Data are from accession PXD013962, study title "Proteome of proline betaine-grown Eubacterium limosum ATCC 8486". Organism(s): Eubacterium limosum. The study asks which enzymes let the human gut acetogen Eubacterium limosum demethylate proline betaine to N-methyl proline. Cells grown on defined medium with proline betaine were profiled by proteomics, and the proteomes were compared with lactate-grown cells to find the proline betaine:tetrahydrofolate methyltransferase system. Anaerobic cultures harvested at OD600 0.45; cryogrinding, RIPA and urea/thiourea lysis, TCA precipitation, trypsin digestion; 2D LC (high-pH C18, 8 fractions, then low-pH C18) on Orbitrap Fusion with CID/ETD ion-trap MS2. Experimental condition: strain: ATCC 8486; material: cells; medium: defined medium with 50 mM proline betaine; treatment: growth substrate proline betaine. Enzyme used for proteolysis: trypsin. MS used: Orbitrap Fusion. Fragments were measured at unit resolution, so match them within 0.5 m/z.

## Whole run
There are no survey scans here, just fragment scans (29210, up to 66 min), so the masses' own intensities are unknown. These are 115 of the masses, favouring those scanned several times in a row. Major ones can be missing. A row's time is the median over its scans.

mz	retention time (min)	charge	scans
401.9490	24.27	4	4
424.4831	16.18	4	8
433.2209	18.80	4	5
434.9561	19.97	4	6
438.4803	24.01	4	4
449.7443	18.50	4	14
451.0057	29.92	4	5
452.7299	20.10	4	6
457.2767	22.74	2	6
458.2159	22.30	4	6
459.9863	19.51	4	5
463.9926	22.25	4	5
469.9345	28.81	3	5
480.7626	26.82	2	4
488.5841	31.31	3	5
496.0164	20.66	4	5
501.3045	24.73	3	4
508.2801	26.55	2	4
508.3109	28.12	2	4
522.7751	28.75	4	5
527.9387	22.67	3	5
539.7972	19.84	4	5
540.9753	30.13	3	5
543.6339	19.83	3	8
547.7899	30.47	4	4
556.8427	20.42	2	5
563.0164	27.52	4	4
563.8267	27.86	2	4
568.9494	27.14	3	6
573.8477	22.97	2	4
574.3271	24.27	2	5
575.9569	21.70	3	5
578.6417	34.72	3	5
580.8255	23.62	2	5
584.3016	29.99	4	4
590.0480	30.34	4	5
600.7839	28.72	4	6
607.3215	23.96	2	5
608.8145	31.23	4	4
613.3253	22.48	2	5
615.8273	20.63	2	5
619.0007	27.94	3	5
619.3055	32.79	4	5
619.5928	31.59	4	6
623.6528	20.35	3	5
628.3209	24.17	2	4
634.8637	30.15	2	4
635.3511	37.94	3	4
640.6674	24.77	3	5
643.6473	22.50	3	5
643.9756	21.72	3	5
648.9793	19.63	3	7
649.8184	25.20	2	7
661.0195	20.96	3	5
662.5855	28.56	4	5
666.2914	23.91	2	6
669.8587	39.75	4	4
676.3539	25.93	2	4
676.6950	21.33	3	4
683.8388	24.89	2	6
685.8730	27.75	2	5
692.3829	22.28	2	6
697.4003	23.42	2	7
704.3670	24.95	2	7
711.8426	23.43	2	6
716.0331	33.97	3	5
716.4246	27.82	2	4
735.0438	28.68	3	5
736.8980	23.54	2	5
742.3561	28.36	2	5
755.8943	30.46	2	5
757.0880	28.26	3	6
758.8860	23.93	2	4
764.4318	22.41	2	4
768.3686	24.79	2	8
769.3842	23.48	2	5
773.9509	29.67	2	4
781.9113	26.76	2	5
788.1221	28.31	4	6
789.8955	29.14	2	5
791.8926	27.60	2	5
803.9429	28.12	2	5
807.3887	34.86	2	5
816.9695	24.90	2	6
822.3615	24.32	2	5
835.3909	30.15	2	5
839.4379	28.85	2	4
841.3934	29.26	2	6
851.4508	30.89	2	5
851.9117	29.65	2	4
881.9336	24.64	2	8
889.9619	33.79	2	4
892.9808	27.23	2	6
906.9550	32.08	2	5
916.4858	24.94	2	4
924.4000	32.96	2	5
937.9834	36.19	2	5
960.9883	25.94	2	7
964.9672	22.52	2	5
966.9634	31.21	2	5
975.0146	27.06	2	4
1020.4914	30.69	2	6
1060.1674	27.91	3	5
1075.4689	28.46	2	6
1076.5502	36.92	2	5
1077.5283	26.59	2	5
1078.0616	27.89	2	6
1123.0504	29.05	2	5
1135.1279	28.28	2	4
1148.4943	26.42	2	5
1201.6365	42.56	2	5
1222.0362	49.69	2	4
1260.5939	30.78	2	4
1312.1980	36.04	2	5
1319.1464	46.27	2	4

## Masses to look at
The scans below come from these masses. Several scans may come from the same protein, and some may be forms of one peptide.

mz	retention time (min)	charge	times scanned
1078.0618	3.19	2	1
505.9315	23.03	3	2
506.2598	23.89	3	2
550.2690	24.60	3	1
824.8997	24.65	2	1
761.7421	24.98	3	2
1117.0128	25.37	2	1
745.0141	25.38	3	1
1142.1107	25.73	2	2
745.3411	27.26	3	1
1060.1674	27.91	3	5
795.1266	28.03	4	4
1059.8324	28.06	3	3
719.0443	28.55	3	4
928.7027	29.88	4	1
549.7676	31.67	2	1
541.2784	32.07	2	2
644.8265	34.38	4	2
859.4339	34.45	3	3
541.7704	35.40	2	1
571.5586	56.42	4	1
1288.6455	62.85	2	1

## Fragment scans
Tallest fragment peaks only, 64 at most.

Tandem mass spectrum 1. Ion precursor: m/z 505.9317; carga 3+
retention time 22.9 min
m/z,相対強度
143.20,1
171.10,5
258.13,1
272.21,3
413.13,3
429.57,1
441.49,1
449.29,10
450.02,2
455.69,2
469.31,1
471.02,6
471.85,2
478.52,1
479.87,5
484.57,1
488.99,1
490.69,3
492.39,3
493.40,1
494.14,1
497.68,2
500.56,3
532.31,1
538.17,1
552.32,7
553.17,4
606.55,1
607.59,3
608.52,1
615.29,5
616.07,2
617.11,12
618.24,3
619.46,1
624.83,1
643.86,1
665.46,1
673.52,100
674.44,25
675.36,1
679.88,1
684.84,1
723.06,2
Plausible peptides:
#1 AVLEGDHYVLNGTK | 90%
Source protein: Acyl-CoA dehydrogenase (B2M23_01180, A0AAC9W1U1)
Peak assignments: y12++ (673.52) | y11++ (617.11) | y12+++ (449.29) | y10++ (552.32) | b2 (171.10) | b4 (413.13) | y13++ (723.06)

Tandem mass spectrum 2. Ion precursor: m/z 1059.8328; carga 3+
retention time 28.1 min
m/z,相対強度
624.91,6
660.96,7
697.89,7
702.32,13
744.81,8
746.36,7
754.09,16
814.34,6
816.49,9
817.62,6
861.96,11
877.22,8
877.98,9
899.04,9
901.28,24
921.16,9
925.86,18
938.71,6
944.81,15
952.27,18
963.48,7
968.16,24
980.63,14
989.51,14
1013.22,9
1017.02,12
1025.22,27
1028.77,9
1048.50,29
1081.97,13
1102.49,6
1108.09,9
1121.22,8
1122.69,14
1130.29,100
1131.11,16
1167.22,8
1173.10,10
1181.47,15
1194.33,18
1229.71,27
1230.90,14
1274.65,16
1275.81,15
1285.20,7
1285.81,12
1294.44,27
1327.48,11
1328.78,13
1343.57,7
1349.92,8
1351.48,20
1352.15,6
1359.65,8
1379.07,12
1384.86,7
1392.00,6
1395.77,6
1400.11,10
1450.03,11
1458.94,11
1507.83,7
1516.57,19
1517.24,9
Plausible peptides:
#1 EFAENEAKPIAQEVDEEERFPQETVDK | 99%
Source protein: Acyl-CoA dehydrogenase (B2M23_01180, A0AAC9W1U1)
Peak assignments: y19++ (1130.29) | y21++ (1229.71) | y17++ (1025.22) | y22++ or b22++ (1294.44) | y23++ (1351.48) | y20++ (1194.33) | y15++ (925.86) | y12++ or y19+++ (754.09) | b20++ (1181.47) | y16++ (989.51) | y16-H2O++ (980.63) | b12 (1328.78) | b6-H2O or y6-NH3 (702.32) | y18++ (1081.97) | b25++ (1458.94) | b24-H2O++ (1400.11) | b19++ (1108.09) | y7 (816.49) | y19-H2O++ (1121.22) | y11-H2O (1359.65) | y8 (963.48) | y9-NH3 (1102.49) | y10++ (624.91)

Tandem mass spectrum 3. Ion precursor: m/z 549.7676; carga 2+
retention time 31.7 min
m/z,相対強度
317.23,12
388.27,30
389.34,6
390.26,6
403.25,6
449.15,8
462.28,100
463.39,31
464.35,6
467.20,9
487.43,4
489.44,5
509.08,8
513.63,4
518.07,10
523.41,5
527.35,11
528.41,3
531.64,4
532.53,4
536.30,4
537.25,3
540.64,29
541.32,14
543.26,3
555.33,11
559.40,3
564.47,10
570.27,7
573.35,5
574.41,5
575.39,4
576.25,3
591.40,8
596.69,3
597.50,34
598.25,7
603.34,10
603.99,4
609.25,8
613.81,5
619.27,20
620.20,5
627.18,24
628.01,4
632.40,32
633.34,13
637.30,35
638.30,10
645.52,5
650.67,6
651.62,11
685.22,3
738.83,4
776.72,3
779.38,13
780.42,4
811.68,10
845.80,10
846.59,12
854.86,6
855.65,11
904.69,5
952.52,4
Plausible peptides:
#1 N[Deamidated]GFM[Oxidation]GIPFAK | 95%
Source protein: Acyl-CoA dehydrogenase (B2M23_01180, A0AAC9W1U1)
Peak assignments: y4 (462.28) | b6 (637.30) | y6 (632.40) | y4 isotope (463.39) | precursor-H2O++ (540.64) | b6-H2O (619.27) | y6 isotope (633.34) | y7 (779.38) | b6 isotope (638.30) | b4 (467.20) | a6 (609.25) | b4-H2O (449.15) | y7 isotope (780.42) | b9 (952.52)

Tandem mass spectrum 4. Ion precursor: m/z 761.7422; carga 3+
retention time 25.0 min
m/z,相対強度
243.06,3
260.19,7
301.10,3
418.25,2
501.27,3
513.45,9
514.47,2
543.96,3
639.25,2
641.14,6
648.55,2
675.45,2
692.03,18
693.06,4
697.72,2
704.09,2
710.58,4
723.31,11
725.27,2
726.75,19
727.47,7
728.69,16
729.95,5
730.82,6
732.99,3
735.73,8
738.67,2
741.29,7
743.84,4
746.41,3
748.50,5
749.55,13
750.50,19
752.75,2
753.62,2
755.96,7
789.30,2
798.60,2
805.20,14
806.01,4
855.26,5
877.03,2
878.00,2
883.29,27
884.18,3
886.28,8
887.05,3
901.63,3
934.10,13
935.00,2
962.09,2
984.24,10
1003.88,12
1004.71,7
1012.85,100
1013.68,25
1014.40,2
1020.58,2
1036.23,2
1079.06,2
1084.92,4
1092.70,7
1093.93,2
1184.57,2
Plausible peptides:
#1 VC[Carbamidomethyl]GTTGVILSAHTSLGTDPIRK | 99%
Source protein: Acyl-CoA dehydrogenase (B2M23_01180, A0AAC9W1U1)
Peak assignments: y20++ (1012.85) | y17++ (883.29) | y13++ (692.03) | y21+++ (728.69) | y15++ (805.20) | b15++ (749.55) | y20-H2O++ or y20-NH3++ (1003.88) | y19++ (984.24) | y4 (513.45) | b18++ (886.28) | precursor-H2O+++ (755.96) | y21++ (1092.70) | b2 (260.19) | y14++ (748.50) | b5-H2O (501.27) | b9 (901.63) | y4 isotope (514.47)

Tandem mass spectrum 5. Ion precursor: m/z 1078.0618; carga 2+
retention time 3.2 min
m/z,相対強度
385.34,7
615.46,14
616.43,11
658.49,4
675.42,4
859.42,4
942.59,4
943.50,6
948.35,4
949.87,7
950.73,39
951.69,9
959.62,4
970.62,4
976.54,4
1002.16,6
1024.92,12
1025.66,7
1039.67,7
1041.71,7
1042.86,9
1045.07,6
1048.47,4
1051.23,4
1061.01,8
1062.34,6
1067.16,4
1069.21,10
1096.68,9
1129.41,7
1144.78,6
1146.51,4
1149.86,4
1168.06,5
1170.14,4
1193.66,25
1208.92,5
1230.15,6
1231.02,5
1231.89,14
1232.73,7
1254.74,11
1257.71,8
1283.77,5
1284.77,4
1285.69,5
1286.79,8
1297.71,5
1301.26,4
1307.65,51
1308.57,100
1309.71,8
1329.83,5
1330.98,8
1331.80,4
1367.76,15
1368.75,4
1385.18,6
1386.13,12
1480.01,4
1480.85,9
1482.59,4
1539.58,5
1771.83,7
Plausible peptides:
#1 VC[Carbamidomethyl]GTTGVILSAHTSLGTDPIR | 90%
Source protein: Acyl-CoA dehydrogenase (B2M23_01180, A0AAC9W1U1)
Peak assignments: y13 (1367.76) | y12 (1254.74) | precursor-H2O++ (1069.21) | y10 (1096.68) | y14 (1480.85) | y3 (385.34) | b11-H2O (1041.71) | b13 (1297.71) | y9 (959.62) | b7 (675.42) | y6 (658.49) | y13 isotope (1368.75) | y9-NH3 (942.59) | b10-H2O (970.62)

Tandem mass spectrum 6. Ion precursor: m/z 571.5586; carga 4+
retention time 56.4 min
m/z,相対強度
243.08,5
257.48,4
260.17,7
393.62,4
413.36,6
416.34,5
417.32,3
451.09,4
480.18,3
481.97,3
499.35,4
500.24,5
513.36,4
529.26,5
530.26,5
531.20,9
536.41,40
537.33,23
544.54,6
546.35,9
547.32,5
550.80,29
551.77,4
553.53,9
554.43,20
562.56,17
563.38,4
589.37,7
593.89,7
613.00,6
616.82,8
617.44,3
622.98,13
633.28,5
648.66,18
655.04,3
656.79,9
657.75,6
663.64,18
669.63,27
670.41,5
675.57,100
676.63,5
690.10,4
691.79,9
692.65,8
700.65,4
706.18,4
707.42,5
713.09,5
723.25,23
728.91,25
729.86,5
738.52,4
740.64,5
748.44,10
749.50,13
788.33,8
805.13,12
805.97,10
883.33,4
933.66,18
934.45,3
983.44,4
The same neutral mass as scan 4, in a different charge state, but 31 min later. Shared peaks include scan 4's b2, b15++, y4, y13++, y14++, y15++ and y21+++.
Plausible peptides:
#1 VC[Carbamidomethyl]GTTGVILSAHTSLGTDPIRK | 99%
Source protein: Acyl-CoA dehydrogenase (B2M23_01180, A0AAC9W1U1)
Peak assignments: y20+++ (675.57) | y21+++ (728.91) | y12++ (648.66) | y18++ (933.66) | b15++ (749.50) | y18+++ (622.98) | y15++ (805.13) | y14++ (748.44) | y13++ (691.79) | b8 (788.33) | b2 (260.17) | y11++ (613.00) | y3 (416.34) | y4 (513.36)

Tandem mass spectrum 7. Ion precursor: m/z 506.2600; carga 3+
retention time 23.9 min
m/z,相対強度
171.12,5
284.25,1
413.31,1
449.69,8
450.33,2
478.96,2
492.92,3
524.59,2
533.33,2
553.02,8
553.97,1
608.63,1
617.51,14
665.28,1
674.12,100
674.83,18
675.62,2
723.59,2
Against scan 1, this peptide measures about 0.98 Da heavier. Shared peaks include that scan's b2, y11++ and y12+++.
Plausible peptides:
#1 AVLEGDHYVLN[Deamidated]GTK | 85%
Source protein: Acyl-CoA dehydrogenase (B2M23_01180, A0AAC9W1U1)
Peak assignments: y12++ (674.12) | y11++ (617.51) | y10++ (553.02) | y12+++ (449.69) | b2 (171.12) | b9++ (492.92) | y5 (533.33)

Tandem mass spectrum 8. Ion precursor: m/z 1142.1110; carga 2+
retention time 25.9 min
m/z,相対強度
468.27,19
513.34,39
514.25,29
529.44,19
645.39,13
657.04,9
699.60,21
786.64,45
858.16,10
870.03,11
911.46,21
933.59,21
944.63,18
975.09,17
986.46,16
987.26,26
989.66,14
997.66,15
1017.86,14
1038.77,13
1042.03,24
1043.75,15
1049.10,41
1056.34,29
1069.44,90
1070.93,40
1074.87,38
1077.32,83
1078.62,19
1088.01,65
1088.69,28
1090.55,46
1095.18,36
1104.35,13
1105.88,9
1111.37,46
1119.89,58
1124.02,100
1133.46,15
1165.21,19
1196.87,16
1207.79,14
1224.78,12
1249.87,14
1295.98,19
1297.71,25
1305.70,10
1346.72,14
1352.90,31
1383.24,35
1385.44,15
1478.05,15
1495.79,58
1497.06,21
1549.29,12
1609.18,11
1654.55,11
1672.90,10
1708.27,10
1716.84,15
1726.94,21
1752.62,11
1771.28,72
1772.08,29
Compared with scan 5, the neutral mass is about 128.10 Da heavier. Shared peaks include that scan's b13. Moved by the same mass: scan 5's y3 to 513.34 (y4 here), y6 to 786.64 (y7 here), y9 to 1088.01 (y10 here), y10 to 1224.78 (y11 here), y13 to 1495.79 (y14 here).
Plausible peptides:
#1 VC[Carbamidomethyl]GTTGVILSAHTSLGTDPIRK | 99%
Source protein: Acyl-CoA dehydrogenase (B2M23_01180, A0AAC9W1U1)
Peak assignments: b21++ (1069.44) | y10 (1088.01) | y14 (1495.79) | y7 (786.64) | y4 (513.34) | b13 (1297.71) | y18++ (933.59) | y12 (1295.98) | y9 (986.46) | b12 (1196.87) | precursor-H2O++ (1133.46) | y11-NH3 (1207.79) | y11 (1224.78) | y15 (1609.18) | y16 (1708.27)

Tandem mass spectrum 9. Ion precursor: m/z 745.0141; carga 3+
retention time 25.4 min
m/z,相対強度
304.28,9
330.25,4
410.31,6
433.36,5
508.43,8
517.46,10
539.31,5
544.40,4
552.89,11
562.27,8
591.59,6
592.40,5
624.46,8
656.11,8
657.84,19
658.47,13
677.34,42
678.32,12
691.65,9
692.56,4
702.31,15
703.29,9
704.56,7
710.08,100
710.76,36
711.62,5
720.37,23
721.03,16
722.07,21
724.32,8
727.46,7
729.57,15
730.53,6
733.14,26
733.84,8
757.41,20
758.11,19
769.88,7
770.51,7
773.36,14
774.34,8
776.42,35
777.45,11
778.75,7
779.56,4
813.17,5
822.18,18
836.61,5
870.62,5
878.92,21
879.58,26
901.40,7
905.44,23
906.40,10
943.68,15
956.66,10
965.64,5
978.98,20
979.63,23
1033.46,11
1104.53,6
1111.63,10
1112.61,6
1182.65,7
Relative to scan 2, this peptide measures about 944.46 Da lighter. Moved by the same mass, divided by the ion's charge: that scan's y16++ to 517.46 (y8++ here), y17++ to 552.89 (y9++ here), y19++ to 657.84 (y11++ here), y20++ to 722.07 (y12++ here), y21++ to 757.41 (y13++ here).
Plausible peptides:
#1 EFAENEAKPIAQEVDEEER | 99%
Source protein: Acyl-CoA dehydrogenase (B2M23_01180, A0AAC9W1U1)
Peak assignments: y5 (677.34) | y6 (776.42) | b6 (720.37) | y7 (905.44) | y15++ (878.92) | y12++ (722.07) | y13++ (757.41) | y17++ (978.98) | y11++ (657.84) | y14++ (822.18) | b13++ (729.57) | y16++ (943.68) | b6-H2O or y18+++ (702.31) | b7-H2O (773.36) | y5 isotope (678.32) | y8 (1033.46) | y6 isotope (777.45) | y9++ (552.89) | b17-H2O++ (956.66) | y7 isotope (906.40) | b10-H2O (1111.63) | y8++ (517.46) | y2 (304.28) | y4 (562.27) | b12-H2O++ (656.11) | b11-H2O (1182.65) | y9 (1104.53) | b17++ (965.64) | y3 (433.36) | b15++ (836.61) | b3-H2O (330.25)

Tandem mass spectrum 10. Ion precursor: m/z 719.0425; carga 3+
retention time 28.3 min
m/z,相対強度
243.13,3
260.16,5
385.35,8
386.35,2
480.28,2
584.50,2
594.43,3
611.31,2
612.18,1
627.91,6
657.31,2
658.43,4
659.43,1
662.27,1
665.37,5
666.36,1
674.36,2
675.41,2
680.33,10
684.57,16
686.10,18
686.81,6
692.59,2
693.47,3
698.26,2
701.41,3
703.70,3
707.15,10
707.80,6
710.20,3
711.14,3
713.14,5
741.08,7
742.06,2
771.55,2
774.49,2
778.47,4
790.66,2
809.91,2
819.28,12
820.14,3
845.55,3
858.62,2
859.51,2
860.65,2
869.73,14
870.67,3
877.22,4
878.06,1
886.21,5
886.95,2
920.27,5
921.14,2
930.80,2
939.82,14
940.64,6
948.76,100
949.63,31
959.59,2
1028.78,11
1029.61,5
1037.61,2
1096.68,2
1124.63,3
The same neutral mass as scan 5, in a different charge state, but 25 min later. Shared peaks include that scan's y3, y6, y9 and y10.
Plausible peptides:
#1 VC[Carbamidomethyl]GTTGVILSAHTSLGTDPIR | 99%
Source protein: Acyl-CoA dehydrogenase (B2M23_01180, A0AAC9W1U1)
Peak assignments: y19++ (948.76) | y20+++ (686.10) | y13++ (684.57) | y19-H2O++ (939.82) | y17++ (869.73) | y16++ (819.28) | y20++ (1028.78) | y20-H2O+++ (680.33) | y3 (385.35) | y12++ (627.91) | b18++ (886.21) | b2 (260.16) | y18++ (920.27) | y6 (658.43) | y8 (858.62) | y15++ (790.66) | y9 (959.59) | y9++ (480.28) | y10 (1096.68) | y8 isotope (859.51) | y3 isotope (386.35) | y6 isotope (659.43)

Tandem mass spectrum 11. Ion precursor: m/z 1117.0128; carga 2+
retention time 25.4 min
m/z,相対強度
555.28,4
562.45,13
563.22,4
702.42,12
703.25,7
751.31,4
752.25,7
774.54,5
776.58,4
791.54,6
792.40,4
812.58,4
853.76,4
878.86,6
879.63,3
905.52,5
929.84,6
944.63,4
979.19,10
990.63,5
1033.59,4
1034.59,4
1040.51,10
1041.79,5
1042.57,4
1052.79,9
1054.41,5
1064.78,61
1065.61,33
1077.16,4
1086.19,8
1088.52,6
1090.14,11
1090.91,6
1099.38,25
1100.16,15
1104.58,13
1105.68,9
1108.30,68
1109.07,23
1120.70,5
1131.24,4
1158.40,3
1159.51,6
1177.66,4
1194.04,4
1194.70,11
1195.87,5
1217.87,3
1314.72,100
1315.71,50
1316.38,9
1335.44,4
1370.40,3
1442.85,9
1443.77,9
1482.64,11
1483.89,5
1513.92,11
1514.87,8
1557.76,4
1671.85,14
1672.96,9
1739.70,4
The same neutral mass as scan 9, in a different charge state and at about the same time. The peaks in common include scan 9's y4, y6, y7, y8, y9 and y17++.
Plausible peptides:
#1 EFAENEAKPIAQEVDEEER | 99%
Source protein: Acyl-CoA dehydrogenase (B2M23_01180, A0AAC9W1U1)
Peak assignments: y11 (1314.72) | precursor-H2O++ (1108.30) | y11 isotope (1315.71) | b15 (1671.85) | y9 (1104.58) | y4 (562.45) | b6-H2O (702.42) | y13 (1513.92) | y17++ (979.19) | y18++ (1052.79) | y9 isotope (1105.68) | b15 isotope (1672.96) | y12 (1442.85) | y12 isotope (1443.77) | y13 isotope (1514.87) | b6-H2O isotope (703.25) | b7 (791.54) | b7-NH3 (774.54) | y7 (905.52) | y8 (1033.59) | y6 (776.58) | y8 isotope (1034.59)

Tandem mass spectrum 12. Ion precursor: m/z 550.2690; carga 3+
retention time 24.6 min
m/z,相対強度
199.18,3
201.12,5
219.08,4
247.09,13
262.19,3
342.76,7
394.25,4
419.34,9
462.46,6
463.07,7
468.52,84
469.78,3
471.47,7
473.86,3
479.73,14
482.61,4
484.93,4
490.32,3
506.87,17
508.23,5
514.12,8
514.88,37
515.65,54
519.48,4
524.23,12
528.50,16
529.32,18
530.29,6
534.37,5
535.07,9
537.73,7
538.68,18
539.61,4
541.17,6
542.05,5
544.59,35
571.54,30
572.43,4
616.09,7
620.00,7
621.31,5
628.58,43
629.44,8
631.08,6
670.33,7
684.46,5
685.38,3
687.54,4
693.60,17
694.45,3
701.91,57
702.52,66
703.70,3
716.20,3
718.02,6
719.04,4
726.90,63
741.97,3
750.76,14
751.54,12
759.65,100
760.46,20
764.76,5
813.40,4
Plausible peptides:
#1 MDFNLSKEHQMLR | 99%
Source protein: Acyl-CoA dehydrogenase (B2M23_01180, A0AAC9W1U1)
Peak assignments: y12++ (759.65) | y11+++ (468.52) | y11++ (701.91) | y10++ (628.58) | y8++ (514.88) | precursor-H2O+++ (544.59) | y9++ (571.54) | y4-H2O (529.32) | y12+++ (506.87) | b2 (247.09) | y3 (419.34) | b4 (508.23) | y5 (684.46) | b5 (621.31) | b3 (394.25) | a2 (219.08) | y6 (813.40) | y5 isotope (685.38)

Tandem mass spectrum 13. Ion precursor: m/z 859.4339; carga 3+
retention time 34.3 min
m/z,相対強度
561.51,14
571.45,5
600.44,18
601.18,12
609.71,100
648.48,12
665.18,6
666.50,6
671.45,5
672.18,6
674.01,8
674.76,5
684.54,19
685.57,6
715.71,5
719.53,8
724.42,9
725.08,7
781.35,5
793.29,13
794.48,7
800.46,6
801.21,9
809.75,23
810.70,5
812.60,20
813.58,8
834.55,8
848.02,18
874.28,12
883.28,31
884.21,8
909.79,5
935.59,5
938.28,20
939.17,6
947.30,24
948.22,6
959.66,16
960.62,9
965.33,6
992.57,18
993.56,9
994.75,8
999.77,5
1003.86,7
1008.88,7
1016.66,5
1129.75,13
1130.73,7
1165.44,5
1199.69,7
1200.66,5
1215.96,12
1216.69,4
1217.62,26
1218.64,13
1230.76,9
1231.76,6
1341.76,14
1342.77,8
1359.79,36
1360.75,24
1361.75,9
Plausible peptides:
#1 LASGELLGAFGLTEPGAGTDASGQQTK | 99%
Source protein: Acyl-CoA dehydrogenase (B2M23_01180, A0AAC9W1U1)
Peak assignments: y13++ (609.71) | b14 (1359.79) | y18++ (883.28) | y13 (1217.62) | b14 isotope (1360.75) | y20++ (947.30) | y17++ (809.75) | y20-H2O++ (938.28) | b9 (812.60) | b7 (684.54) | y13-H2O++ (600.44) | y10 (992.57) | b10 (959.66) | y5 (561.51) | y13 isotope (1218.64) | b12 (1129.75) | b17++ (793.29) | b26++ (1215.96) | y6 (648.48) | y18-H2O++ (874.28) | b13 (1230.76) | b10 isotope (960.62) | y15++ (724.42) | y10 isotope (993.56) | y8 (834.55) | b9 isotope (813.58) | y7 (719.53) | y14++ (674.01) | b12 isotope (1130.73) | y21++ (1003.86) | y13-H2O (1199.69) | b13 isotope (1231.76) | b7-H2O (666.50) | b7 isotope (685.57) | b21++ (965.33) | b6 (571.45) | b14-H2O++ (671.45) | b11 (1016.66) | y9 (935.59)

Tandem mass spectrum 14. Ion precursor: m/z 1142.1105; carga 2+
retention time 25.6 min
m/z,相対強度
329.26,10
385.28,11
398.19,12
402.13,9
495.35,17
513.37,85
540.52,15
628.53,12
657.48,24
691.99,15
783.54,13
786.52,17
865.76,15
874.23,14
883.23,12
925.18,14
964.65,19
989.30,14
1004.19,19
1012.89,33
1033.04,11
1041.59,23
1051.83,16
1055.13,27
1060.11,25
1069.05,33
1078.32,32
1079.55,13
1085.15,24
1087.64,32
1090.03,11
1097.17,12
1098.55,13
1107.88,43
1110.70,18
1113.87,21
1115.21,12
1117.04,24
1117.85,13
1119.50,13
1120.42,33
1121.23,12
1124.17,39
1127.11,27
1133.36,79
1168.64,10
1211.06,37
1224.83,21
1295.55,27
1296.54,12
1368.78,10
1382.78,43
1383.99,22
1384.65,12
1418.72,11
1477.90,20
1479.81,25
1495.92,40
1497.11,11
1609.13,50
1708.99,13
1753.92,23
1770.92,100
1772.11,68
The same precursor as scan 8 and at about the same time. The peaks in common include scan 8's b21++, y4, y7, y10, y11, y14 and y15.
Plausible peptides:
#1 VC[Carbamidomethyl]GTTGVILSAHTSLGTDPIRK | 99%
Source protein: Acyl-CoA dehydrogenase (B2M23_01180, A0AAC9W1U1)
Peak assignments: b18 (1770.92) | y4 (513.37) | precursor-H2O++ (1133.36) | b18 isotope (1772.11) | y15 (1609.13) | y13 (1382.78) | y14 (1495.92) | y20++ (1012.89) | b21++ (1069.05) | y10 (1087.64) | b15-H2O (1479.81) | b7-H2O (657.48) | b11-H2O (1041.59) | y11 (1224.83) | y14-H2O (1477.90) | y4-H2O (495.35) | y7 (786.52) | y13++ (691.99) | y17-H2O++ (874.23) | b14 (1384.65) | y5 (628.53) | y17++ (883.23) | y14 isotope (1497.11) | a12 (1168.64)

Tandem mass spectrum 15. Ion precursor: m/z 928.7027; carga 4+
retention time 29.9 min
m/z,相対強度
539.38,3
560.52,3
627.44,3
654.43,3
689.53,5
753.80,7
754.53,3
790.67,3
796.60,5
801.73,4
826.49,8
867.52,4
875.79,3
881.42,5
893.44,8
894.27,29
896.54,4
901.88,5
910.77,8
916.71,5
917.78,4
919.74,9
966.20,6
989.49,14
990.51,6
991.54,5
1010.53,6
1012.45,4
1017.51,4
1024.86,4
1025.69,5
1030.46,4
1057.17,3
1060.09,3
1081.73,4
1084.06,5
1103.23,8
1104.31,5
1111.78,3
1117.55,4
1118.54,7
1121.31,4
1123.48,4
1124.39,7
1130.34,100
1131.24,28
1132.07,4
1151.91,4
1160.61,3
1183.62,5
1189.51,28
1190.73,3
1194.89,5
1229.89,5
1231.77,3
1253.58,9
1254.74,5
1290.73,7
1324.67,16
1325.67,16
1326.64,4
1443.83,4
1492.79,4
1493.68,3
Plausible peptides:
#1 TLYREFAENEAKPIAQEVDEEERFPQETVDK with an M+1 precursor | 99%
Source protein: Acyl-CoA dehydrogenase (B2M23_01180, A0AAC9W1U1)
Peak assignments: y19++ (1130.34) | b11 (1324.67) | b11 isotope (1325.67) | y16++ (989.49) | b10 (1253.58) | b19++ (1103.23) | b8 (1010.53) | b10 isotope (1254.74) | b7 (881.42) | b15++ (867.52)

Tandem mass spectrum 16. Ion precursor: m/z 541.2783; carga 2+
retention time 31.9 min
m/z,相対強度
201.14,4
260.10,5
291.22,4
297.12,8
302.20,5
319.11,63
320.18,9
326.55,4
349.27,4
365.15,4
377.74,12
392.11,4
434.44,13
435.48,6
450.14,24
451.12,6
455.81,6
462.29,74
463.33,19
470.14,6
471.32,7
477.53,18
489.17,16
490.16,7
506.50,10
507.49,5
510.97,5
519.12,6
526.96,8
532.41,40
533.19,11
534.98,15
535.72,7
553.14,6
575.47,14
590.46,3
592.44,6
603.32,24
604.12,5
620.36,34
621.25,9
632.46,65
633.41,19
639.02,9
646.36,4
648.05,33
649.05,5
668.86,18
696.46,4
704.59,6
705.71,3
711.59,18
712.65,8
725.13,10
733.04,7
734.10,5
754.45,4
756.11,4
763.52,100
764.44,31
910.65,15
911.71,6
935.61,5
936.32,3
Compared with scan 3, this peptide measures about 16.98 Da lighter. Recurring here: scan 3's y4 and y6. Moved by the same mass: scan 3's b4 to 450.14, b6 to 620.36, b9 to 935.61.
Plausible peptides:
#1 NGFMGIPFAK | 99%
Source protein: Acyl-CoA dehydrogenase (B2M23_01180, A0AAC9W1U1)
Peak assignments: y7 (763.52) | y4 (462.29) | y6 (632.46) | b3 (319.11) | precursor-H2O++ (532.41) | b6 (620.36) | y7 isotope (764.44) | b4 (450.14) | b6-NH3 (603.32) | y4 isotope (463.33) | y6 isotope (633.41) | b5-H2O (489.17) | y8 (910.65) | y5 (575.47) | b6 isotope (621.25) | b4 isotope (451.12) | y8++ (455.81) | y8 isotope (911.71) | b9 (935.61) | b6-NH3 isotope (604.12) | b3-NH3 (302.20) | y3 (365.15) | y2-NH3 (201.14) | a3 (291.22)

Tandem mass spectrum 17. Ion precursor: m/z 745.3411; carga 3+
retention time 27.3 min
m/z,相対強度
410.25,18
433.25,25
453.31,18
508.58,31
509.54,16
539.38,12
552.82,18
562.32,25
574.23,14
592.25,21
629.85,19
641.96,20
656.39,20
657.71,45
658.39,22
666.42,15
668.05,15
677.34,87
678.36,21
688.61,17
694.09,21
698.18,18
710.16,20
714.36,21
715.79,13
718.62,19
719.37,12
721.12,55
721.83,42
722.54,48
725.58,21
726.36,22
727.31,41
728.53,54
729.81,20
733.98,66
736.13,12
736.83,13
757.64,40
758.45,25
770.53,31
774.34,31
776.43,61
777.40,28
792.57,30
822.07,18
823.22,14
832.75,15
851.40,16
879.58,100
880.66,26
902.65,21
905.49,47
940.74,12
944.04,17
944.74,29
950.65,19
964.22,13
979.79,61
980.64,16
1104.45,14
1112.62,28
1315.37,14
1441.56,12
Against scan 9, the neutral mass is about 0.98 Da heavier. The peaks in common include that scan's y7, y9, y9++, y11++, y12++, y13++, y14++ and y16++.
Plausible peptides:
#1 EFAEN[Deamidated]EAKPIAQEVDEEER | 98%
Source protein: Acyl-CoA dehydrogenase (B2M23_01180, A0AAC9W1U1)
Peak assignments: y15++ (879.58) | y5 (677.34) | y6 (776.43) | y17++ (979.79) | b13-H2O++ (721.12) | y7 (905.49) | y11++ (657.71) | y12++ (721.83) | y13++ (757.64) | b14-H2O++ (770.53) | b7-H2O (774.34) | y6 isotope (777.40) | b10-H2O (1112.62) | y3 (433.25) | y4 (562.32) | b5 (592.25) | y5 isotope (678.36) | b13++ (729.81) | b12-H2O++ (656.39) | y16+++ (629.85) | y14++ (822.07) | y7++ (453.31) | y9++ (552.82) | y16++ (944.04) | b5-H2O (574.23) | y9 (1104.45)

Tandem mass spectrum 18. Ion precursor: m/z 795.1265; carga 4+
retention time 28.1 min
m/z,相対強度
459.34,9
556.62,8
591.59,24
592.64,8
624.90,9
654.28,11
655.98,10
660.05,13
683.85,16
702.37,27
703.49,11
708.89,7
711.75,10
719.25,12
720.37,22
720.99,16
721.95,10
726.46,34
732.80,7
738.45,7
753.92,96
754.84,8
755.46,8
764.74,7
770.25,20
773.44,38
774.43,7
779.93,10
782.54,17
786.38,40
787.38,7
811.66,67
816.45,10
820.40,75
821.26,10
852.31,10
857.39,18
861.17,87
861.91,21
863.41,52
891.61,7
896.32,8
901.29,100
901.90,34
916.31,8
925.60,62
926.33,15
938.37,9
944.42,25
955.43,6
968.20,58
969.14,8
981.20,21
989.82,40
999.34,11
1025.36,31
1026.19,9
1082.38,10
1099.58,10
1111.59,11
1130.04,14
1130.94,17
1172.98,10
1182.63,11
The same neutral mass as scan 2, at another charge and at about the same time. Recurring here: that scan's y7, y15++, y16++ and y17++.
Plausible peptides:
#1 EFAENEAKPIAQEVDEEERFPQETVDK | 99%
Source protein: Acyl-CoA dehydrogenase (B2M23_01180, A0AAC9W1U1)
Peak assignments: b16++ (901.29) | y19+++ or y12++ (753.92) | y14++ (861.17) | y21+++ (820.40) | y13++ (811.66) | y15++ (925.60) | y25+++ (968.20) | y22+++ or b22+++ (863.41) | y16++ (989.82) | b7-H2O (773.44) | y17++ (1025.36) | y5 or b5 (591.59) | b6 (720.37) | b14-H2O++ (770.25) | y7 (816.45) | b4-H2O (459.34) | a8 (891.61)

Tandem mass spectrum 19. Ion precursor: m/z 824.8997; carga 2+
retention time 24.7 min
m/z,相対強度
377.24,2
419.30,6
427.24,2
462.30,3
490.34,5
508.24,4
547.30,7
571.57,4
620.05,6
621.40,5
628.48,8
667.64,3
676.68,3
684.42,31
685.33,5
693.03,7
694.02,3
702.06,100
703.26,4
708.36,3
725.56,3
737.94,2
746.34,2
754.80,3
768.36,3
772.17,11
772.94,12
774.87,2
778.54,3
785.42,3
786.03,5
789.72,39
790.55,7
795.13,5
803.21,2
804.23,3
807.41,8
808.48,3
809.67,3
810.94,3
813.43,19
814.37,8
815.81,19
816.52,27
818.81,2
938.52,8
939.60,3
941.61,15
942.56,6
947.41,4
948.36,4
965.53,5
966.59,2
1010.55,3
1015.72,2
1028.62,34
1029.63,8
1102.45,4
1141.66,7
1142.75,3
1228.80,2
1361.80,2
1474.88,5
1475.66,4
The same neutral mass as scan 12, in a different charge state and at about the same time. Shared peaks include scan 12's b4, b5, y3, y5, y6, y10++ and y11++.
Plausible peptides:
#1 MDFNLSKEHQMLR | 99%
Source protein: Acyl-CoA dehydrogenase (B2M23_01180, A0AAC9W1U1)
Peak assignments: y11++ (702.06) | y8 (1028.62) | y5 (684.42) | y6 (813.43) | precursor-H2O++ (815.81) | y7 (941.61) | y10++ (628.48) | y6 isotope (814.37) | y8 isotope (1029.63) | y4 (547.30) | y9 (1141.66) | y7 isotope (942.56) | y3 (419.30) | y5 isotope (685.33) | b12 (1474.88) | b8 (965.53) | b5 (621.40) | b4-H2O (490.34) | b9 (1102.45) | b4 (508.24) | b8-H2O (947.41) | y8-H2O (1010.55) | b6 (708.36) | y9 isotope (1142.75) | b11 (1361.80) | b8 isotope (966.59)

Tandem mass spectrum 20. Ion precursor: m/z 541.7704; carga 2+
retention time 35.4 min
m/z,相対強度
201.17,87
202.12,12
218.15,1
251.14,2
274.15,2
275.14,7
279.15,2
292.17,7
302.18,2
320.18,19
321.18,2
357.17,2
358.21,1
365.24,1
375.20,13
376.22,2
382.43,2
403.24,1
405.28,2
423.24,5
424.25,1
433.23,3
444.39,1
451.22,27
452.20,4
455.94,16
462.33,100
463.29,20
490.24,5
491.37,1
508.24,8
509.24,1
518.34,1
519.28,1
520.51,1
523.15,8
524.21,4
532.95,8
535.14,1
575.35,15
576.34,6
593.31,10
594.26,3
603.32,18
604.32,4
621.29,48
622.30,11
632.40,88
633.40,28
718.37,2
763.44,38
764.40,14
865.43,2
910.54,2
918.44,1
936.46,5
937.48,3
Against scan 16, this peptide measures about 0.98 Da heavier. Shared peaks include that scan's y3, y4, y5, y6, y7 and y8++.
Plausible peptides:
#1 N[Deamidated]GFMGIPFAK | 99%
Source protein: Acyl-CoA dehydrogenase (B2M23_01180, A0AAC9W1U1)
Peak assignments: y4 (462.33) | y6 (632.40) | y2-NH3 (201.17) | b6 (621.29) | y7 (763.44) | y6 isotope (633.40) | b4 (451.22) | y4 isotope (463.29) | b3 (320.18) | b6-H2O (603.32) | y8++ (455.94) | y5 (575.35) | y7 isotope (764.40) | b6 isotope (622.30) | a6 (593.31) | precursor-H2O++ (532.95) | b5 (508.24) | a3 (292.17) | y5 isotope (576.34) | b9 (936.46) | a4 (423.24) | b5-H2O (490.24) | b4 isotope (452.20) | b9 isotope (937.48) | b4-H2O (433.23) | y7++ (382.43) | b8 (865.43) | b7 (718.37) | b5 isotope (509.24) | y3 (365.24) | y2 (218.15) | b5-H2O isotope (491.37)

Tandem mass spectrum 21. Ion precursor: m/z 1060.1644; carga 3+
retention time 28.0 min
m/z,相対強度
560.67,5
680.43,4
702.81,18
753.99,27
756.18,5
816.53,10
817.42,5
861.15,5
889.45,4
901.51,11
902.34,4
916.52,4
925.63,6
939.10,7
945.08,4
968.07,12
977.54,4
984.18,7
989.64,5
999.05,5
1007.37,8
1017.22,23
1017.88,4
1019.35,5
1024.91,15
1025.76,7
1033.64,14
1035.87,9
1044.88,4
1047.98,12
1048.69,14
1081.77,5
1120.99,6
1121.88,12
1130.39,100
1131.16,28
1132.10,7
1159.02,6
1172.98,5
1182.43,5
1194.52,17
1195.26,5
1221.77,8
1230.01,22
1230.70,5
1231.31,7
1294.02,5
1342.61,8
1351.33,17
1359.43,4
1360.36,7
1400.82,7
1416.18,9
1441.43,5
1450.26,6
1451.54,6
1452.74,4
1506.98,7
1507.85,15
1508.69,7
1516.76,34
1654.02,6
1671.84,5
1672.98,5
Plausible peptides:
#1 EFAENEAKPIAQEVDEEERFPQ[Deamidated]ETVDK | 35%
#2 EFAENEAKPIAQ[Deamidated]EVDEEERFPQETVDK | 20%
#3 EFAENEAKPIAQEVDEEERFPQETVDK with an M+1 precursor | 10%
Source protein: Acyl-CoA dehydrogenase (B2M23_01180, A0AAC9W1U1), if the peptide is right
Peak assignments for the first candidate: y19++ (1130.39) | b26++ (1516.76) | y26+++ or y17-NH3++ (1017.22) | y21++ or b21++ (1230.01) | y20++ (1194.52) | y12 or b26-H2O++ (1507.85) | y19-H2O++ or y19-NH3++ (1121.88) | y25+++ (968.07) | y24++ (1416.18) | b15 isotope (1672.98) | b15 (1671.84)

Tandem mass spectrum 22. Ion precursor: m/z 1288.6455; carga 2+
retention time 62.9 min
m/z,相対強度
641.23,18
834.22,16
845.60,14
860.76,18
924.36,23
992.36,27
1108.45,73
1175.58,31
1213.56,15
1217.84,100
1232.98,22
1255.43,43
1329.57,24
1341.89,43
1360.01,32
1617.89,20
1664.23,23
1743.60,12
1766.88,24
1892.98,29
The same neutral mass as scan 13, in a different charge state, but 29 min later. Shared peaks include that scan's b14, y8, y10 and y13.
Plausible peptides:
#1 LASGELLGAFGLTEPGAGTDASGQQTK | 60%
Source protein: Acyl-CoA dehydrogenase (B2M23_01180, A0AAC9W1U1), if the peptide is right
Peak assignments: y13 (1217.84) | b14-H2O (1341.89) | b14 (1360.01) | y20 (1892.98) | y10 (992.36) | y14-NH3 (1329.57) | y17 (1617.89) | y8 (834.22)

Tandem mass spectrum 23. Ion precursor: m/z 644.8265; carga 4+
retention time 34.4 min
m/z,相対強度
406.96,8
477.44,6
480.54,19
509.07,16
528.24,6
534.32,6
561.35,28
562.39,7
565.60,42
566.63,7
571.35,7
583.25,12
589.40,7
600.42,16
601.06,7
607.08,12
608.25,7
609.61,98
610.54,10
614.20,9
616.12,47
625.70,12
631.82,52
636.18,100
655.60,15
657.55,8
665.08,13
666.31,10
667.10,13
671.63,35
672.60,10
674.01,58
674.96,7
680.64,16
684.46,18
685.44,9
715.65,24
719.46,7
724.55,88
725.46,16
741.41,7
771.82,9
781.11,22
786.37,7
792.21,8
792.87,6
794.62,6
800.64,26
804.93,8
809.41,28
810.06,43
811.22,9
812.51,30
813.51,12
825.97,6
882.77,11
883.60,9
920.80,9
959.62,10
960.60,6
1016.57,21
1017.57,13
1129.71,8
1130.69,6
The same neutral mass as scan 13, in a different charge state and at about the same time. Recurring here: that scan's b12, b17++, y5, y7, y13++, y14++, y15++ and y17++.
Plausible peptides:
#1 LASGELLGAFGLTEPGAGTDASGQQTK | 90%
Source protein: Acyl-CoA dehydrogenase (B2M23_01180, A0AAC9W1U1)
Peak assignments: y13++ (609.61) | y15++ (724.55) | y14++ (674.01) | b13++ (616.12) | b12++ (565.60) | b14-H2O++ (671.63) | b9 (812.51) | y17++ (809.41) | y5 (561.35) | y16++ (781.11) | b11 (1016.57) | b7 (684.46) | b14++ (680.64) | b11 isotope (1017.57) | b13-H2O++ (607.08) | b9 isotope (813.51) | b10 (959.62) | b7 isotope (685.44) | b12 (1129.71) | y5 isotope (562.39) | y7 (719.46) | b8 (741.41) | b6 (571.35) | b17++ (792.87) | b12 isotope (1130.69) | b9-H2O (794.62) | b10 isotope (960.60)

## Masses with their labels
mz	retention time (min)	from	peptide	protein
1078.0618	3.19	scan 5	VC[Carbamidomethyl]GTTGVILSAHTSLGTDPIR	Acyl-CoA dehydrogenase (A0AAC9W1U1)
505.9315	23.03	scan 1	AVLEGDHYVLNGTK	Acyl-CoA dehydrogenase (A0AAC9W1U1)
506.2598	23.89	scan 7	AVLEGDHYVLN[Deamidated]GTK	Acyl-CoA dehydrogenase (A0AAC9W1U1)
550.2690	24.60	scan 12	MDFNLSKEHQMLR	Acyl-CoA dehydrogenase (A0AAC9W1U1)
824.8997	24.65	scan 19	MDFNLSKEHQMLR	Acyl-CoA dehydrogenase (A0AAC9W1U1)
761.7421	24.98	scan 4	VC[Carbamidomethyl]GTTGVILSAHTSLGTDPIRK	Acyl-CoA dehydrogenase (A0AAC9W1U1)
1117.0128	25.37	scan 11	EFAENEAKPIAQEVDEEER	Acyl-CoA dehydrogenase (A0AAC9W1U1)
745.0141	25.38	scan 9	EFAENEAKPIAQEVDEEER	Acyl-CoA dehydrogenase (A0AAC9W1U1)
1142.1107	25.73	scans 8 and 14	VC[Carbamidomethyl]GTTGVILSAHTSLGTDPIRK	Acyl-CoA dehydrogenase (A0AAC9W1U1)
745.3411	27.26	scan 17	EFAEN[Deamidated]EAKPIAQEVDEEER	Acyl-CoA dehydrogenase (A0AAC9W1U1)
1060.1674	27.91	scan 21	EFAENEAKPIAQEVDEEERFPQ[Deamidated]ETVDK (only a guess)	Acyl-CoA dehydrogenase (A0AAC9W1U1), if the peptide is right
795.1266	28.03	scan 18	EFAENEAKPIAQEVDEEERFPQETVDK	Acyl-CoA dehydrogenase (A0AAC9W1U1)
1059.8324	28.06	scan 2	EFAENEAKPIAQEVDEEERFPQETVDK	Acyl-CoA dehydrogenase (A0AAC9W1U1)
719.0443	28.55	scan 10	VC[Carbamidomethyl]GTTGVILSAHTSLGTDPIR	Acyl-CoA dehydrogenase (A0AAC9W1U1)
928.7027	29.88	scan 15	TLYREFAENEAKPIAQEVDEEERFPQETVDK with an M+1 precursor	Acyl-CoA dehydrogenase (A0AAC9W1U1)
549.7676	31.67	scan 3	N[Deamidated]GFM[Oxidation]GIPFAK	Acyl-CoA dehydrogenase (A0AAC9W1U1)
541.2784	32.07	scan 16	NGFMGIPFAK	Acyl-CoA dehydrogenase (A0AAC9W1U1)
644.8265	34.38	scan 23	LASGELLGAFGLTEPGAGTDASGQQTK	Acyl-CoA dehydrogenase (A0AAC9W1U1)
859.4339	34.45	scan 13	LASGELLGAFGLTEPGAGTDASGQQTK	Acyl-CoA dehydrogenase (A0AAC9W1U1)
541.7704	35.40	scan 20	N[Deamidated]GFMGIPFAK	Acyl-CoA dehydrogenase (A0AAC9W1U1)
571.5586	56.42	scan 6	VC[Carbamidomethyl]GTTGVILSAHTSLGTDPIRK	Acyl-CoA dehydrogenase (A0AAC9W1U1)
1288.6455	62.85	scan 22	LASGELLGAFGLTEPGAGTDASGQQTK (uncertain)	Acyl-CoA dehydrogenase (A0AAC9W1U1), if the peptide is right

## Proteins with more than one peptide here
- Scans 1, 2, 3, 4, 5, 6, 7, 8, 9, 10, 11, 12, 13, 14, 15, 16, 17, 18, 19, 20 and 23: 9 peptides of Acyl-CoA dehydrogenase (B2M23_01180, A0AAC9W1U1). These scans cover residues 1-44, 48-57, 79-100 and 114-154 of its 379 residues. Scans 21 and 22 may belong here too.